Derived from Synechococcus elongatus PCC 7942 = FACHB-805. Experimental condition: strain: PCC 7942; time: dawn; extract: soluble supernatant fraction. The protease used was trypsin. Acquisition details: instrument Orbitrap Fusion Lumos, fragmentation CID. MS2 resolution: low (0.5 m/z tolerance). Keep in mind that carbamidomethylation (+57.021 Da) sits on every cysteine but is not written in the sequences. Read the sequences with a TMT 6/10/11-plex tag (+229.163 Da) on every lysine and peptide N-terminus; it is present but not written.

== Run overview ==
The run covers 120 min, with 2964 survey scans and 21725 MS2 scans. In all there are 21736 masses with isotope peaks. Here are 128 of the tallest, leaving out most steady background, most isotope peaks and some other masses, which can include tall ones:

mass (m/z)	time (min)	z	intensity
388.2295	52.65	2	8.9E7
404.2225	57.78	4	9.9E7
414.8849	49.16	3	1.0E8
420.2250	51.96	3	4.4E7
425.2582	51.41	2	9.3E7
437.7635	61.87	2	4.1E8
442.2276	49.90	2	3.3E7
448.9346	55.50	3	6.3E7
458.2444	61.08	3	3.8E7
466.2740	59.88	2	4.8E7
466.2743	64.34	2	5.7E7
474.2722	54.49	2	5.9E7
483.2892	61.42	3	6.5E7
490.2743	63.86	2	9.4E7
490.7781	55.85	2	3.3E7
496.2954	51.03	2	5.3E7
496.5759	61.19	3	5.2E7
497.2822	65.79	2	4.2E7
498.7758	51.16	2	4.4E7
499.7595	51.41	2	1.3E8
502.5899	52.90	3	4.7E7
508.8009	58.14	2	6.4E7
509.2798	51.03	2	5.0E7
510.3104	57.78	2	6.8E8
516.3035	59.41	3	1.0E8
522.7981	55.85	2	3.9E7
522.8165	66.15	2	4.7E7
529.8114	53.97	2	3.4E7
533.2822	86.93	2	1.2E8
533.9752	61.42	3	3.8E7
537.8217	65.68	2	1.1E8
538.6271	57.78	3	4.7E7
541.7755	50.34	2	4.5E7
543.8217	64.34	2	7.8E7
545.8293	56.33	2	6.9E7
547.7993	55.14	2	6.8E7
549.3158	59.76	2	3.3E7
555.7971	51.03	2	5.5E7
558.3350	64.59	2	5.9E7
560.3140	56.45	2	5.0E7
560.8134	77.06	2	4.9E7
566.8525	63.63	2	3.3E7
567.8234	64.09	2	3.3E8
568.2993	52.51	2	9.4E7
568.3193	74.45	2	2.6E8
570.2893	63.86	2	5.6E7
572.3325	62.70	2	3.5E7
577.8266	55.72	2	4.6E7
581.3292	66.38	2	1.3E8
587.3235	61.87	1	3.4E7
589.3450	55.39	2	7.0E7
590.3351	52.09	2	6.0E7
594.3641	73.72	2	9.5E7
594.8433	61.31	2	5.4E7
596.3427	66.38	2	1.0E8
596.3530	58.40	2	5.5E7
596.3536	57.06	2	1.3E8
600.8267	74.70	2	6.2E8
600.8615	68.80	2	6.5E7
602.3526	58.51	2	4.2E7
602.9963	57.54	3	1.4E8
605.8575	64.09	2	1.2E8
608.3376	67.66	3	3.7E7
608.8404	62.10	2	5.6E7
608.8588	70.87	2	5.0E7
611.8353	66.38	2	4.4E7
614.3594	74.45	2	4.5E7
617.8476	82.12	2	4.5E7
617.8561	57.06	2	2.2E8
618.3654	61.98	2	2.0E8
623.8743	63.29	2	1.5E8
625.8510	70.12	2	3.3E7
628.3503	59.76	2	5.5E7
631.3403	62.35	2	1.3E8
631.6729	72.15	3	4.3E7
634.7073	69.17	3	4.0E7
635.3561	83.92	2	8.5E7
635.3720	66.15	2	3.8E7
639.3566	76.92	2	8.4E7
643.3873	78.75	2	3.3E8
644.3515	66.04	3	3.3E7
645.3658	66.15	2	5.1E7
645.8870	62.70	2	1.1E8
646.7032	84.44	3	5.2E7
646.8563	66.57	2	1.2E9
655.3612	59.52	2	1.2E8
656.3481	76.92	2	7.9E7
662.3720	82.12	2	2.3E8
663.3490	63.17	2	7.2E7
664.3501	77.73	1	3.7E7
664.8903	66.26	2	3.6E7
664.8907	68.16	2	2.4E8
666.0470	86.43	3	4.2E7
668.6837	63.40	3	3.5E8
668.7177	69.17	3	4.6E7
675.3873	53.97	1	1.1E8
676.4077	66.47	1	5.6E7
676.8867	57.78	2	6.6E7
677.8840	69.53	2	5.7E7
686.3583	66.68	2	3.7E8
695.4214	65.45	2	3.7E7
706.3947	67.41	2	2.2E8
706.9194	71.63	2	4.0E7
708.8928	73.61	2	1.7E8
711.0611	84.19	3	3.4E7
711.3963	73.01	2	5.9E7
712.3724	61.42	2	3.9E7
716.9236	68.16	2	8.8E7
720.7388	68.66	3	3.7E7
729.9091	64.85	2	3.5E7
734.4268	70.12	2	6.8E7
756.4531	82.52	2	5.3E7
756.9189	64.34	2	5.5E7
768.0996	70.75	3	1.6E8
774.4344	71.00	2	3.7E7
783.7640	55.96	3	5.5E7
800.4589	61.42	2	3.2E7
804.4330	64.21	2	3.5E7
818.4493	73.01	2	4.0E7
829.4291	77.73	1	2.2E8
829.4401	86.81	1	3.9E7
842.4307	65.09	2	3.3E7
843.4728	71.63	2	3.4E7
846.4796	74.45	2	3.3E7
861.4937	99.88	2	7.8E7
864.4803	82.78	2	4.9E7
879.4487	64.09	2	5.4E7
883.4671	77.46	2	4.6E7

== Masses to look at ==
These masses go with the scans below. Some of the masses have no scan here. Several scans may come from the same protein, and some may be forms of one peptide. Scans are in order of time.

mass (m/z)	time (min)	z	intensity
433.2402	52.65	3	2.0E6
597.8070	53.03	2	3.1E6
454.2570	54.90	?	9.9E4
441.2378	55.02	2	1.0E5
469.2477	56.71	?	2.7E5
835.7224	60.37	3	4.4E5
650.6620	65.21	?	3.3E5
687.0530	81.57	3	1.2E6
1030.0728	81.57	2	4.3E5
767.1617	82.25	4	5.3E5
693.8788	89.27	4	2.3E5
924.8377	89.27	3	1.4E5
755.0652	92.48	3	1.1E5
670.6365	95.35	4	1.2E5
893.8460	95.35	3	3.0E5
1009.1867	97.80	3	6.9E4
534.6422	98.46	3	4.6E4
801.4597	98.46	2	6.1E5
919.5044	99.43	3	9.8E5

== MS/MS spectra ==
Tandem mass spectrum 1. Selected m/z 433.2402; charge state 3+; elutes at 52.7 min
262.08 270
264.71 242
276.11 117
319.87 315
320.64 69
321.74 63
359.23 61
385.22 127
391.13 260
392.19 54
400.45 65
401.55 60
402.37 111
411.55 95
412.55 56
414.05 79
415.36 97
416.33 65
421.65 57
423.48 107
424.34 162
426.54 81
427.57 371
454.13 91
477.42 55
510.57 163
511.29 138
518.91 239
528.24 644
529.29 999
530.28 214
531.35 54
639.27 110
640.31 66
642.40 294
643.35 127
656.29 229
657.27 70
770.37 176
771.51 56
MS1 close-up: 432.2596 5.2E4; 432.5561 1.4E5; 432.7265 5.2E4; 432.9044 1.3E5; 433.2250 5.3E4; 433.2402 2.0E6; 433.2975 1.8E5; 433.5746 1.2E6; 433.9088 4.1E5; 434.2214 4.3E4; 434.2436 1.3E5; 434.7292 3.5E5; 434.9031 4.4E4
Leading candidate: EAVIQHESR
Reliability: near certain, 99%
Close rivals: nothing close
Annotated peaks: 262.08 is y2 | 264.71 is y4 2+ | 319.87 is y5-H2O 2+ | 359.23 is b1 | 385.22 is y6 2+ | 391.13 is y3 | 392.19 is y3 iso1 | 427.57 is prec-H2O 3+ | 454.13 is b6 2+ | 511.29 is b3-H2O | 518.91 is b7 2+ | 528.24 is y4 | 529.29 is b3 | 530.28 is b3 iso1 | 639.27 is y5-NH3 | 642.40 is b4 | 643.35 is b4 iso1 | 656.29 is y5 | 657.27 is y5 iso1 | 770.37 is b5 | 771.51 is b5 iso1

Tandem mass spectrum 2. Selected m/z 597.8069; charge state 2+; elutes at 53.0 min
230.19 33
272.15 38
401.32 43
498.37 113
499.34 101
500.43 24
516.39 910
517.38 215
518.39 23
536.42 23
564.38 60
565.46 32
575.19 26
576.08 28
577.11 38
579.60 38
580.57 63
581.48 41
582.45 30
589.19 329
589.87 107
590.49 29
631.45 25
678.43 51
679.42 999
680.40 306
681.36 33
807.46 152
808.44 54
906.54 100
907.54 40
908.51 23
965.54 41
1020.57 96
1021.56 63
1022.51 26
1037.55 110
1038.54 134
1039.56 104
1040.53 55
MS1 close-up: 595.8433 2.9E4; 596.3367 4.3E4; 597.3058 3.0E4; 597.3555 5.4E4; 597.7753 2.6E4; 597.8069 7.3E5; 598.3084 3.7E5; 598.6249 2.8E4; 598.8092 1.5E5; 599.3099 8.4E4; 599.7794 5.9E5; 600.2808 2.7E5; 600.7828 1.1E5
Leading candidate: GNYDQVNR
Reliability: near certain, 99%
Close rivals: nothing close
Annotated peaks: 272.15 is y2-NH3 | 401.32 is b2 | 498.37 is y4-H2O | 516.39 is y4 | 517.38 is y4 iso1 | 536.42 is a3 | 564.38 is b3 | 589.19 is prec-H2O 2+ | 631.45 is y5 | 679.42 is b4 | 680.40 is b4 iso1 | 807.46 is b5 | 808.44 is b5 iso1 | 906.54 is b6 | 907.54 is b6 iso1 | 1020.57 is b7 | 1021.56 is b7 iso1

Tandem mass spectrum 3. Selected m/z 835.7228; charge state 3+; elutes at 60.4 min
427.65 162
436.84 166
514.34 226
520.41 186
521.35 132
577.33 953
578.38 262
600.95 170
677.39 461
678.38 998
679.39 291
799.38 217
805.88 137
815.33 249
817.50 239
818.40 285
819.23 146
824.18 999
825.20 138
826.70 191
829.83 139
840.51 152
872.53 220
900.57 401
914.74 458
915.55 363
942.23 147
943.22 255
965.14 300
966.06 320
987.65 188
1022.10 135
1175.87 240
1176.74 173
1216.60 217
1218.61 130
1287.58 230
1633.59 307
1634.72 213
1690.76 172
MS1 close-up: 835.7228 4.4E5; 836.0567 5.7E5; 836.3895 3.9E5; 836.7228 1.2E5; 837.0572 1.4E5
Leading candidate: NGLYYCSEACADGHTGGSK
Reliability: near certain, 99%
Close rivals: nothing close
Annotated peaks: 436.84 is y7 2+ | 514.34 is b3 | 520.41 is y3 | 577.33 is y4 | 578.38 is y4 iso1 | 600.95 is y10-H2O 2+ | 677.39 is b4 | 678.38 is y5 | 679.39 is y5 iso1 | 815.33 is y6 | 817.50 is b12 2+ | 829.83 is prec-H2O 3+ | 840.51 is b5 | 872.53 is y7 | 914.74 is b14 2+ or y15 2+ | 965.14 is b15 2+ | 987.65 is y8 or y16-H2O 2+ | 1022.10 is b17 2+ | 1216.60 is b8 | 1218.61 is y10 | 1287.58 is b9 | 1633.59 is b12 | 1634.72 is b12 iso1 | 1690.76 is b13

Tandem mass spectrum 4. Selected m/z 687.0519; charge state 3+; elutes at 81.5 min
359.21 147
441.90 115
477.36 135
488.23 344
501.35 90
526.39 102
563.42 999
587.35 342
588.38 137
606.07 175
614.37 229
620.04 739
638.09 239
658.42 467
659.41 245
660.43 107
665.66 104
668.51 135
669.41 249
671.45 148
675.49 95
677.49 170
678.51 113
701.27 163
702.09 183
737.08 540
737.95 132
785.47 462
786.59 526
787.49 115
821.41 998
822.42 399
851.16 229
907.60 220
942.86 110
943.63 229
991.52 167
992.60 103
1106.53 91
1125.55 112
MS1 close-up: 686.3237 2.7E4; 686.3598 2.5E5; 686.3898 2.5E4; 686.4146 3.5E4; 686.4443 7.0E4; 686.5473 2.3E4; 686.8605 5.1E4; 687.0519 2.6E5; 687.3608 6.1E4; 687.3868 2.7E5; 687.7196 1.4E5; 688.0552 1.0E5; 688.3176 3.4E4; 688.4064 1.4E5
Leading candidate: SIAIGNPADGIYAVEIAR
Reliability: near certain, 99%
Close rivals: nothing close
Annotated peaks: 359.21 is y3 | 441.90 is b7 2+ | 477.36 is b8 2+ | 488.23 is y4 | 501.35 is b3 | 563.42 is b10 2+ | 587.35 is y5 | 588.38 is y5 iso1 | 614.37 is b4 | 620.04 is b11 2+ | 638.09 is y12 2+ | 658.42 is y6 | 659.41 is y6 iso1 | 671.45 is b5 | 701.27 is b12 2+ | 737.08 is b13 2+ | 785.47 is b6 | 786.59 is b14 2+ | 821.41 is y7 | 822.42 is y7 iso1 | 851.16 is b15 2+ | 907.60 is b16 2+ | 942.86 is b17 2+ | 991.52 is y9 | 992.60 is y9 iso1 | 1106.53 is y10 | 1125.55 is b10

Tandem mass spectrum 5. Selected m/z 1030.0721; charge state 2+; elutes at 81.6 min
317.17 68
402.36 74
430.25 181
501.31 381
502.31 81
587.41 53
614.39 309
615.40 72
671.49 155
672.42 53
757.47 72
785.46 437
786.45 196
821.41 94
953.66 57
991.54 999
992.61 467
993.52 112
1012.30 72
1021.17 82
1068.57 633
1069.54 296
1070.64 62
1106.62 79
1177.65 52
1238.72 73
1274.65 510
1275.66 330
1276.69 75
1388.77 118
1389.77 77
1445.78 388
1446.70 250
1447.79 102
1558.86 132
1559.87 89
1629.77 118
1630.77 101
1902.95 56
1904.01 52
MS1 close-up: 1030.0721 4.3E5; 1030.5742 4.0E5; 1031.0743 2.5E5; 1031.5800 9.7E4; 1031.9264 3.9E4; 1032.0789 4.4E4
The same neutral mass as scan 4, at another charge and at about the same time. The peaks in common include that scan's b3, b4, b5, b6, y5, y7, y9 and y10.
Leading candidate: SIAIGNPADGIYAVEIAR
Reliability: near certain, 99%
Close rivals: nothing close
Annotated peaks: 317.17 is b1 | 402.36 is a2 | 430.25 is b2 | 501.31 is b3 | 502.31 is b3 iso1 | 587.41 is y5 | 614.39 is b4 | 615.40 is b4 iso1 | 671.49 is b5 | 672.42 is b5 iso1 | 757.47 is a6 | 785.46 is b6 | 786.45 is b6 iso1 | 821.41 is y7 | 953.66 is b8 | 991.54 is y9 | 992.61 is y9 iso1 | 1021.17 is prec-H2O 2+ | 1068.57 is b9 | 1069.54 is b9 iso1 | 1106.62 is y10 | 1177.65 is y11 | 1238.72 is b11 | 1274.65 is y12 | 1275.66 is y12 iso1 | 1388.77 is y13 | 1389.77 is y13 iso1 | 1445.78 is y14 | 1446.70 is y14 iso1 | 1558.86 is y15 | 1559.87 is y15 iso1 | 1629.77 is y16 | 1630.77 is y16 iso1

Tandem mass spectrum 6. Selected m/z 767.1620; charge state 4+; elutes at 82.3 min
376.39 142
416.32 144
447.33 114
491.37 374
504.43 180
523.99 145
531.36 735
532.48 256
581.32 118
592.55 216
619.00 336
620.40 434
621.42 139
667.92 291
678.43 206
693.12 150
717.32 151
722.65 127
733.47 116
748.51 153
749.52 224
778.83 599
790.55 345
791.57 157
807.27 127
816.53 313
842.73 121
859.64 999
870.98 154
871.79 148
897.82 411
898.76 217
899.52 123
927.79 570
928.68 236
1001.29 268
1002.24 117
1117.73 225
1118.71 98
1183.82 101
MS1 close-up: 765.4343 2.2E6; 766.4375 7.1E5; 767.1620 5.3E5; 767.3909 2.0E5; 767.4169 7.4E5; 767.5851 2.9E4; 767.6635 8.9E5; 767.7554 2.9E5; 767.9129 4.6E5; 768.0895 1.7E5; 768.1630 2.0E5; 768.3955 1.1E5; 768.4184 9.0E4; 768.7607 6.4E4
Leading candidate: SPIHHVEQLNCPVIFFQGLEDK
Reliability: very likely, 90%
Close rivals: nothing close
Annotated peaks: 376.39 is y1 | 491.37 is y2 | 581.32 is b13 3+ | 619.00 is b14 3+ | 620.40 is y3 | 621.42 is y3 iso1 | 667.92 is b15 3+ | 693.12 is b10 2+ | 733.47 is y4 | 778.83 is b18 3+ | 790.55 is y5 | 791.57 is y5 iso1 | 816.53 is b19 3+ | 870.98 is b13 2+ | 897.82 is b21 3+ | 927.79 is b14 2+ | 1001.29 is b15 2+

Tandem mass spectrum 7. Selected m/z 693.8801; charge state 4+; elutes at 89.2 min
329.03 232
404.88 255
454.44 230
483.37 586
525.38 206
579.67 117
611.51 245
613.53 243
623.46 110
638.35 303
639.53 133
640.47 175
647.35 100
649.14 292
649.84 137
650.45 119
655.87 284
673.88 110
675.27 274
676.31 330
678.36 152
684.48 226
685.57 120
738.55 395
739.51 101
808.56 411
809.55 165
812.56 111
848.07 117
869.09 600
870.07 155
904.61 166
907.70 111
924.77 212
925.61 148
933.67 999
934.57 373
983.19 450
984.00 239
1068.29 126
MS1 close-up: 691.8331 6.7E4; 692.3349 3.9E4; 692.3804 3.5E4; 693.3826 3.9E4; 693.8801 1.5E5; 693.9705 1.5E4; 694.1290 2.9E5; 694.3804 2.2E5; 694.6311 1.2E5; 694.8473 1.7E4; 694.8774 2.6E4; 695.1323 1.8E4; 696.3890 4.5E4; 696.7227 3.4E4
Leading candidate: VPVLGIVENM(+15.99)SYFIPPDLPDRR
Reliability: very likely, 90%
Close rivals: nothing close
Annotated peaks: 329.03 is b1 or y5 2+ | 483.37 is y8 2+ | 525.38 is b3 | 613.53 is y10 2+ | 638.35 is b4 | 639.53 is b4 iso1 | 655.87 is y16 3+ | 738.55 is y12 2+ | 808.56 is b6 | 809.55 is b6 iso1 | 848.07 is b13 2+ | 869.09 is y14 2+ | 904.61 is b14 2+ | 907.70 is b7 | 933.67 is y15 2+ | 983.19 is y16 2+ | 1068.29 is y18 2+

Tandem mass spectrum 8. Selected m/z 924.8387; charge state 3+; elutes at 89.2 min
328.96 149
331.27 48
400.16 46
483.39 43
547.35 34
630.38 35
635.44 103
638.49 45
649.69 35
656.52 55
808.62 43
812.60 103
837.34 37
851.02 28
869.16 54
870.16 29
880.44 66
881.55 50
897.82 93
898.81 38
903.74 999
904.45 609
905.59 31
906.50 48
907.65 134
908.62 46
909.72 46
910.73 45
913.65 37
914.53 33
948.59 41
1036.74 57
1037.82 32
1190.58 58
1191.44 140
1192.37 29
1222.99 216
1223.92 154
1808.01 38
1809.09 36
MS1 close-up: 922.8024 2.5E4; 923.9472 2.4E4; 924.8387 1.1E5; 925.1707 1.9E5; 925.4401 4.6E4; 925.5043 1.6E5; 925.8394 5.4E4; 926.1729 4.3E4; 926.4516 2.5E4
Same neutral mass as scan 7, at another charge and at about the same time. The peaks in common include scan 7's b4, b6, b7, b14 2+, y8 2+ and y14 2+.
Leading candidate: VPVLGIVENM(+15.99)SYFIPPDLPDRR
Reliability: very likely, 90%
Close rivals: nothing close
Annotated peaks: 328.96 is y5 2+ | 331.27 is y2 | 483.39 is y8 2+ | 638.49 is b4 | 656.52 is y5 | 808.62 is b6 | 869.16 is y14 2+ | 904.45 is b14 2+ | 907.65 is b7 | 908.62 is b7 iso1 | 948.59 is y8-NH3 | 1036.74 is b8 | 1037.82 is b8 iso1 | 1222.99 is y21 2+ | 1808.01 is b14 | 1809.09 is b14 iso1

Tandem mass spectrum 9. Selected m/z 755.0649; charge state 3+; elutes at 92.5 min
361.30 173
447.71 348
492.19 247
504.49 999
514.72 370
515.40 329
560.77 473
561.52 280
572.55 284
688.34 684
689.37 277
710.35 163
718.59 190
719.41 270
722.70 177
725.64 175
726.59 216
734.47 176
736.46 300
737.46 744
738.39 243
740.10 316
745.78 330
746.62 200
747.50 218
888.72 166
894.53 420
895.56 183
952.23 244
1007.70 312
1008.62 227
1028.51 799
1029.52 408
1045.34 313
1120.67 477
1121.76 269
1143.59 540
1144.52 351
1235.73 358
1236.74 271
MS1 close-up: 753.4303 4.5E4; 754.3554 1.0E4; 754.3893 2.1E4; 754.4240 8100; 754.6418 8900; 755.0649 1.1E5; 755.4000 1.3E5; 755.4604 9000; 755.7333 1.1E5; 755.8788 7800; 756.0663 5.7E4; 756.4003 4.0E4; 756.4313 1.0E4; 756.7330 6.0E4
Leading candidate: LVSM(+15.99)AFLIDPDQPVMWR
Reliability: near certain, 99%
Close rivals: nothing close
Annotated peaks: 361.30 is y2 | 492.19 is y3 | 514.72 is y8 2+ | 560.77 is b8 2+ | 572.55 is y9 2+ | 688.34 is y5 | 689.37 is y5 iso1 | 719.41 is a5 | 747.50 is b5 | 894.53 is b6 | 895.56 is b6 iso1 | 952.23 is b15 2+ or y16-H2O 2+ | 1007.70 is b7 | 1008.62 is b7 iso1 | 1028.51 is y8 | 1029.52 is y8 iso1 | 1045.34 is b16 2+ | 1120.67 is b8 | 1121.76 is b8 iso1 | 1143.59 is y9 | 1144.52 is y9 iso1 | 1235.73 is b9 | 1236.74 is b9 iso1

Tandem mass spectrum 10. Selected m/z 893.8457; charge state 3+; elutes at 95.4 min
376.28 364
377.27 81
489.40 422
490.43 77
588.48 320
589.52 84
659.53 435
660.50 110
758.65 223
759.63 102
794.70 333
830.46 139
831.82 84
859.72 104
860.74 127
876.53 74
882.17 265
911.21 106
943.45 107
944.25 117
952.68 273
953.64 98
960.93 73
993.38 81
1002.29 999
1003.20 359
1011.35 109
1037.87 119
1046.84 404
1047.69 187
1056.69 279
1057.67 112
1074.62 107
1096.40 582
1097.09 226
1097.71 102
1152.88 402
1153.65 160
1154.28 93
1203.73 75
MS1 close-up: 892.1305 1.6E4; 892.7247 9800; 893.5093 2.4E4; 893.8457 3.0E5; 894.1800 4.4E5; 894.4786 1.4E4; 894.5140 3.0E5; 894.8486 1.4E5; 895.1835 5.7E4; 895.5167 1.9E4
Leading candidate: LLAETEGIFTETAGGTTVAVLK
Reliability: near certain, 99%
Close rivals: nothing close
Annotated peaks: 376.28 is y1 | 377.27 is y1 iso1 | 489.40 is y2 | 490.43 is y2 iso1 | 588.48 is y3 | 589.52 is y3 iso1 | 659.53 is y4 | 660.50 is y4 iso1 | 758.65 is y5 | 759.63 is y5 iso1 | 794.70 is b13-H2O 2+ | 859.72 is y6 | 860.74 is b15 2+ | 911.21 is b16 2+ | 943.45 is b7 | 952.68 is b17-H2O 2+ | 1002.29 is b18-H2O 2+ | 1011.35 is b18 2+ | 1037.87 is b19-H2O 2+ | 1046.84 is b19 2+ | 1056.69 is b8 | 1074.62 is y9 | 1096.40 is b20 2+ | 1152.88 is b21 2+ | 1203.73 is b9

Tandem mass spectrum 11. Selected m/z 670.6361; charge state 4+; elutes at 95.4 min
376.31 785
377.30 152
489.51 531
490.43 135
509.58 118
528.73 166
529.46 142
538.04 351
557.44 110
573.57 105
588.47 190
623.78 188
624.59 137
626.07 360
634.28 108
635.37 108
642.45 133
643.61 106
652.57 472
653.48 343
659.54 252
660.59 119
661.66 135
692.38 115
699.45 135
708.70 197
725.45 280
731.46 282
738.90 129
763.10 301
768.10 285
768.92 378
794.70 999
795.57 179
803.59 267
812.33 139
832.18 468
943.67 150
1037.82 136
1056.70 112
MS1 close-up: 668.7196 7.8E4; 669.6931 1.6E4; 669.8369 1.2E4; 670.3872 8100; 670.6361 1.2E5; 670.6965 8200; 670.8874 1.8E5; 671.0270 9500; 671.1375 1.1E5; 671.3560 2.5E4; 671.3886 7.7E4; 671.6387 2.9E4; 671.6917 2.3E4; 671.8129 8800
The same neutral mass as scan 10, at another charge and at about the same time. Shared peaks include that scan's b8, y1, y2, y3 and y4.
Leading candidate: LLAETEGIFTETAGGTTVAVLK
Reliability: near certain, 99%
Close rivals: nothing close
Annotated peaks: 376.31 is y1 | 377.30 is y1 iso1 | 489.51 is y2 | 490.43 is y2 iso1 | 509.58 is y8 2+ | 538.04 is y9 2+ | 573.57 is y10 2+ | 588.47 is y3 | 659.54 is y4 | 660.59 is y4 iso1 | 738.90 is y13 2+ | 768.10 is b12 2+ | 794.70 is b13-H2O 2+ | 803.59 is b13 2+ or y14-H2O 2+ | 832.18 is b14 2+ | 943.67 is b7 or y7-NH3 | 1037.82 is b19-H2O 2+ | 1056.70 is b8

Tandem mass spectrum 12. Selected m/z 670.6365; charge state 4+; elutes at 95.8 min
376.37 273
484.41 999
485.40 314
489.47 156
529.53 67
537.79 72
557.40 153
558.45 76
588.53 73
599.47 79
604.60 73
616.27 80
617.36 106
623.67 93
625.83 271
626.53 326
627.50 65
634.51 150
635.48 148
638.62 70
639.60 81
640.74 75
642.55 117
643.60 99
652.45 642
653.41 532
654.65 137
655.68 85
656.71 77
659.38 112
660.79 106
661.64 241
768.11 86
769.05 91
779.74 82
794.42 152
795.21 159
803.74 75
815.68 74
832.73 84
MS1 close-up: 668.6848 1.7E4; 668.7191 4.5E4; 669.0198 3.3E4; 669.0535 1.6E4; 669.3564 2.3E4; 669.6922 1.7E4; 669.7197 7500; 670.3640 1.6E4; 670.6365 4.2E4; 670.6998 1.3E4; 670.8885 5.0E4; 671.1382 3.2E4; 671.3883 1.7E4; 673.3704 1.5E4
Same precursor as scan 11 and at about the same time. Shared peaks include scan 11's b12 2+, y1, y2, y3 and y4.
Leading candidate: LLAETEGIFTETAGGTTVAVLK
Reliability: very likely, 90%
Close rivals: nothing close
Annotated peaks: 376.37 is y1 | 489.47 is y2 | 588.53 is y3 | 638.62 is b4-H2O | 642.55 is y4-NH3 | 659.38 is y4 | 768.11 is b12 2+

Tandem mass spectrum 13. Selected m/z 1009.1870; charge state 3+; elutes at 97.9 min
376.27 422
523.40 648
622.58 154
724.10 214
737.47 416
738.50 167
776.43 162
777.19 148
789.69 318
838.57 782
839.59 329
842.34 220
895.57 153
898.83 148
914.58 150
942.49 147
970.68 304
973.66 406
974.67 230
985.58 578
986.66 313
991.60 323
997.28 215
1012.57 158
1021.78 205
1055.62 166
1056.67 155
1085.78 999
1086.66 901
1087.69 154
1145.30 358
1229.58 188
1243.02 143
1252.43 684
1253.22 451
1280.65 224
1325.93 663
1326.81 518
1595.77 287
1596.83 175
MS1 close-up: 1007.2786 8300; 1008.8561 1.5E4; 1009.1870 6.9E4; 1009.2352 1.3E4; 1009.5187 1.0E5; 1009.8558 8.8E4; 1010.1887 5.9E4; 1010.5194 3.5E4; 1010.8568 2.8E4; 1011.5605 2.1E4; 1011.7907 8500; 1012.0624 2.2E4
Leading candidate: LCIDGGSAGGYTTLCALTFTDVFK
Reliability: very likely, 90%
Close rivals: nothing close
Annotated peaks: 376.27 is y1 | 523.40 is y2 | 622.58 is y3 | 737.47 is y4 | 738.50 is y4 iso1 | 789.69 is b14-H2O 2+ | 838.57 is y5 | 839.59 is y5 iso1 | 970.68 is b17 2+ | 985.58 is y6 | 986.66 is y6 iso1 | 1085.78 is b19-H2O 2+ | 1086.66 is y7 | 1087.69 is y7 iso1 | 1145.30 is b20 2+ | 1252.43 is b22 2+ | 1280.65 is b11 | 1325.93 is b23 2+ | 1595.77 is b14 | 1596.83 is b14 iso1

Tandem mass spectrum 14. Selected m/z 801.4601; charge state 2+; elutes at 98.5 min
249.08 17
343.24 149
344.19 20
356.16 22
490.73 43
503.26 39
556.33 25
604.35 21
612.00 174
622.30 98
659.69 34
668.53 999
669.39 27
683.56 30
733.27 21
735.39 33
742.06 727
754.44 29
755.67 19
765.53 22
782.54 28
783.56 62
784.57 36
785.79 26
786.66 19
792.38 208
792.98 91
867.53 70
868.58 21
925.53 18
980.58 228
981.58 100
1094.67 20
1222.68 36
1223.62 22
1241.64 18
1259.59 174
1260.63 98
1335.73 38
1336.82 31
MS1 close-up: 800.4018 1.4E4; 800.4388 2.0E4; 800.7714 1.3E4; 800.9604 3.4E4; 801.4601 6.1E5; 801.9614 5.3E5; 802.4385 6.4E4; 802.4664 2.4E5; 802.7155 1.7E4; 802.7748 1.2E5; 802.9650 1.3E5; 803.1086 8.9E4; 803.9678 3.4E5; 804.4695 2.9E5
Leading candidate: LPGGEALINQLFT
Reliability: near certain, 99%
Close rivals: nothing close
Annotated peaks: 249.08 is y2-H2O | 343.24 is b1 | 604.35 is y5-H2O | 622.30 is y5 | 683.56 is b5 | 735.39 is y6 | 754.44 is b6 | 792.38 is prec-H2O 2+ | 867.53 is b7 | 868.58 is b7 iso1 | 980.58 is b8 | 981.58 is b8 iso1 | 1094.67 is b9 | 1222.68 is b10 | 1223.62 is b10 iso1 | 1241.64 is y12-H2O | 1259.59 is y12 | 1260.63 is y12 iso1 | 1335.73 is b11 | 1336.82 is b11 iso1

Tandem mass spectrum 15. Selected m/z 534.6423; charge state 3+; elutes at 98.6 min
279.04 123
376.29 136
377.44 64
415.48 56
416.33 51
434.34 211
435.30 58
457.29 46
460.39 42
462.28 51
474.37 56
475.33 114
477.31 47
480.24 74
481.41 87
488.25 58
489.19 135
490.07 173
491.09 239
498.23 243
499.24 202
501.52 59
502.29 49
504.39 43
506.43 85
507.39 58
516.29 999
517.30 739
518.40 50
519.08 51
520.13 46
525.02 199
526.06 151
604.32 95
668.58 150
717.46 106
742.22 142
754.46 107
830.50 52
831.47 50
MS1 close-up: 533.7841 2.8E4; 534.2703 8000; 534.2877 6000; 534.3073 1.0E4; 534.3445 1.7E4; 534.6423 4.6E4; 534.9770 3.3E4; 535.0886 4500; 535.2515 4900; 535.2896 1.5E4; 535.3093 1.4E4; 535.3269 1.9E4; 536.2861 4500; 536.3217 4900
Leading candidate: LPGGEALINQLFT
Reliability: toss-up, 60%
Close rivals: something unlisted [toss-up, 40%]
Annotated peaks: 434.34 is b7 2+ | 491.09 is b8 2+ | 604.32 is y5-H2O | 668.58 is b11 2+ | 742.22 is b12 2+ | 754.46 is b6 | 830.50 is y7-H2O

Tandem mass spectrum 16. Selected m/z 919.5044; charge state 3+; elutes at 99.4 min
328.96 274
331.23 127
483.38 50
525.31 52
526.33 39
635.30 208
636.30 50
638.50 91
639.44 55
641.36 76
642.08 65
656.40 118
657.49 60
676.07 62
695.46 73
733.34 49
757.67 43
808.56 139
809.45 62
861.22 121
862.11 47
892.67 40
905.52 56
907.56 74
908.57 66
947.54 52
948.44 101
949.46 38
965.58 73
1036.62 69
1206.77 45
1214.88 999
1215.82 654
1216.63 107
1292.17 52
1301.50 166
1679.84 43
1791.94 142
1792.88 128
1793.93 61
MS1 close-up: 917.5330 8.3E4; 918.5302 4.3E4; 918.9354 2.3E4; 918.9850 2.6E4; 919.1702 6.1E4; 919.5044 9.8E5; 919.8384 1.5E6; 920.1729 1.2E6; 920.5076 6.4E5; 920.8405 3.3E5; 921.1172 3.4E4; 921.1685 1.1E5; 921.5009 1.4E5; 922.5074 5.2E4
Against scan 7, this peptide measures about 16.00 Da lighter. The peaks in common include scan 7's b4, b6, b7 and y8 2+. Moved by the same mass, divided by the ion's charge: that scan's y14 2+ to 861.22.
Leading candidate: VPVLGIVENMSYFIPPDLPDRR
Reliability: near certain, 99%
Close rivals: nothing close
Annotated peaks: 328.96 is y5 2+ | 331.23 is y2 | 483.38 is y8 2+ | 638.50 is b4 | 641.36 is b10 2+ | 656.40 is y5 | 657.49 is y5 iso1 | 676.07 is b11-H2O 2+ | 695.46 is b5 | 808.56 is b6 | 809.45 is b6 iso1 | 861.22 is y14 2+ | 907.56 is b7 | 947.54 is y8-H2O | 948.44 is y8-NH3 | 949.46 is y8-NH3 iso1 | 965.58 is y8 | 1036.62 is b8 | 1214.88 is y21 2+ | 1292.17 is b21 2+ | 1791.94 is b14 | 1792.88 is b14 iso1

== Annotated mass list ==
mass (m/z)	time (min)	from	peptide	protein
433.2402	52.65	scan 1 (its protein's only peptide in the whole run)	EAVIQHESR	Cyclic nucleotide-binding domain (cNMP-BD) protein (Q31RQ2) (rests on one peptide)
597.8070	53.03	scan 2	GNYDQVNR	Threonine synthase (Q31MA7)
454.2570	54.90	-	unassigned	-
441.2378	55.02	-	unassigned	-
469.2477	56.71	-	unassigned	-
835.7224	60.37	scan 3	NGLYYCSEACADGHTGGSK	smtA
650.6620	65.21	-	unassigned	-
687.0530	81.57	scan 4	SIAIGNPADGIYAVEIAR	Threonine synthase (Q31MA7)
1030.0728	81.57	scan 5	SIAIGNPADGIYAVEIAR	Threonine synthase (Q31MA7)
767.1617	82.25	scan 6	SPIHHVEQLNCPVIFFQGLEDK	Probable peptidase (Q31LI6)
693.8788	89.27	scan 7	VPVLGIVENM(+15.99)SYFIPPDLPDRR	Iron-sulfur cluster carrier protein (Q31P84)
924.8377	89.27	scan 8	VPVLGIVENM(+15.99)SYFIPPDLPDRR	Iron-sulfur cluster carrier protein (Q31P84)
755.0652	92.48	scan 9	LVSM(+15.99)AFLIDPDQPVMWR	Iron-sulfur cluster carrier protein (Q31P84)
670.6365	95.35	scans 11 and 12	LLAETEGIFTETAGGTTVAVLK	Threonine synthase (Q31MA7)
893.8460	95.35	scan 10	LLAETEGIFTETAGGTTVAVLK	Threonine synthase (Q31MA7)
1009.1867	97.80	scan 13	LCIDGGSAGGYTTLCALTFTDVFK	Probable peptidase (Q31LI6)
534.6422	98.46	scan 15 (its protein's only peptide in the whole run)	LPGGEALINQLFT (uncertain)	PIN domain-containing protein (Q31L92), if the peptide is right (rests on one peptide)
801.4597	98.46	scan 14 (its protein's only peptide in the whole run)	LPGGEALINQLFT	PIN domain-containing protein (Q31L92) (rests on one peptide)
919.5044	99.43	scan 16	VPVLGIVENMSYFIPPDLPDRR	Iron-sulfur cluster carrier protein (Q31P84)

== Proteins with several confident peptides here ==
- Scans 2, 4, 5, 10, 11 and 12: 3 peptides of Threonine synthase (Synpcc7942_1782, Q31MA7). These scans cover residues 188-195, 306-323 and 343-364 of its 430 residues.
- Scans 6 and 13: 2 peptides of Probable peptidase (Synpcc7942_2053, Q31LI6). These scans cover residues 482-505 and 549-570 of its 643 residues.
- Scans 7, 8, 9 and 16: 2 peptides of Iron-sulfur cluster carrier protein (Synpcc7942_1105, Q31P84). These scans cover residues 174-190 and 263-284 of its 361 residues.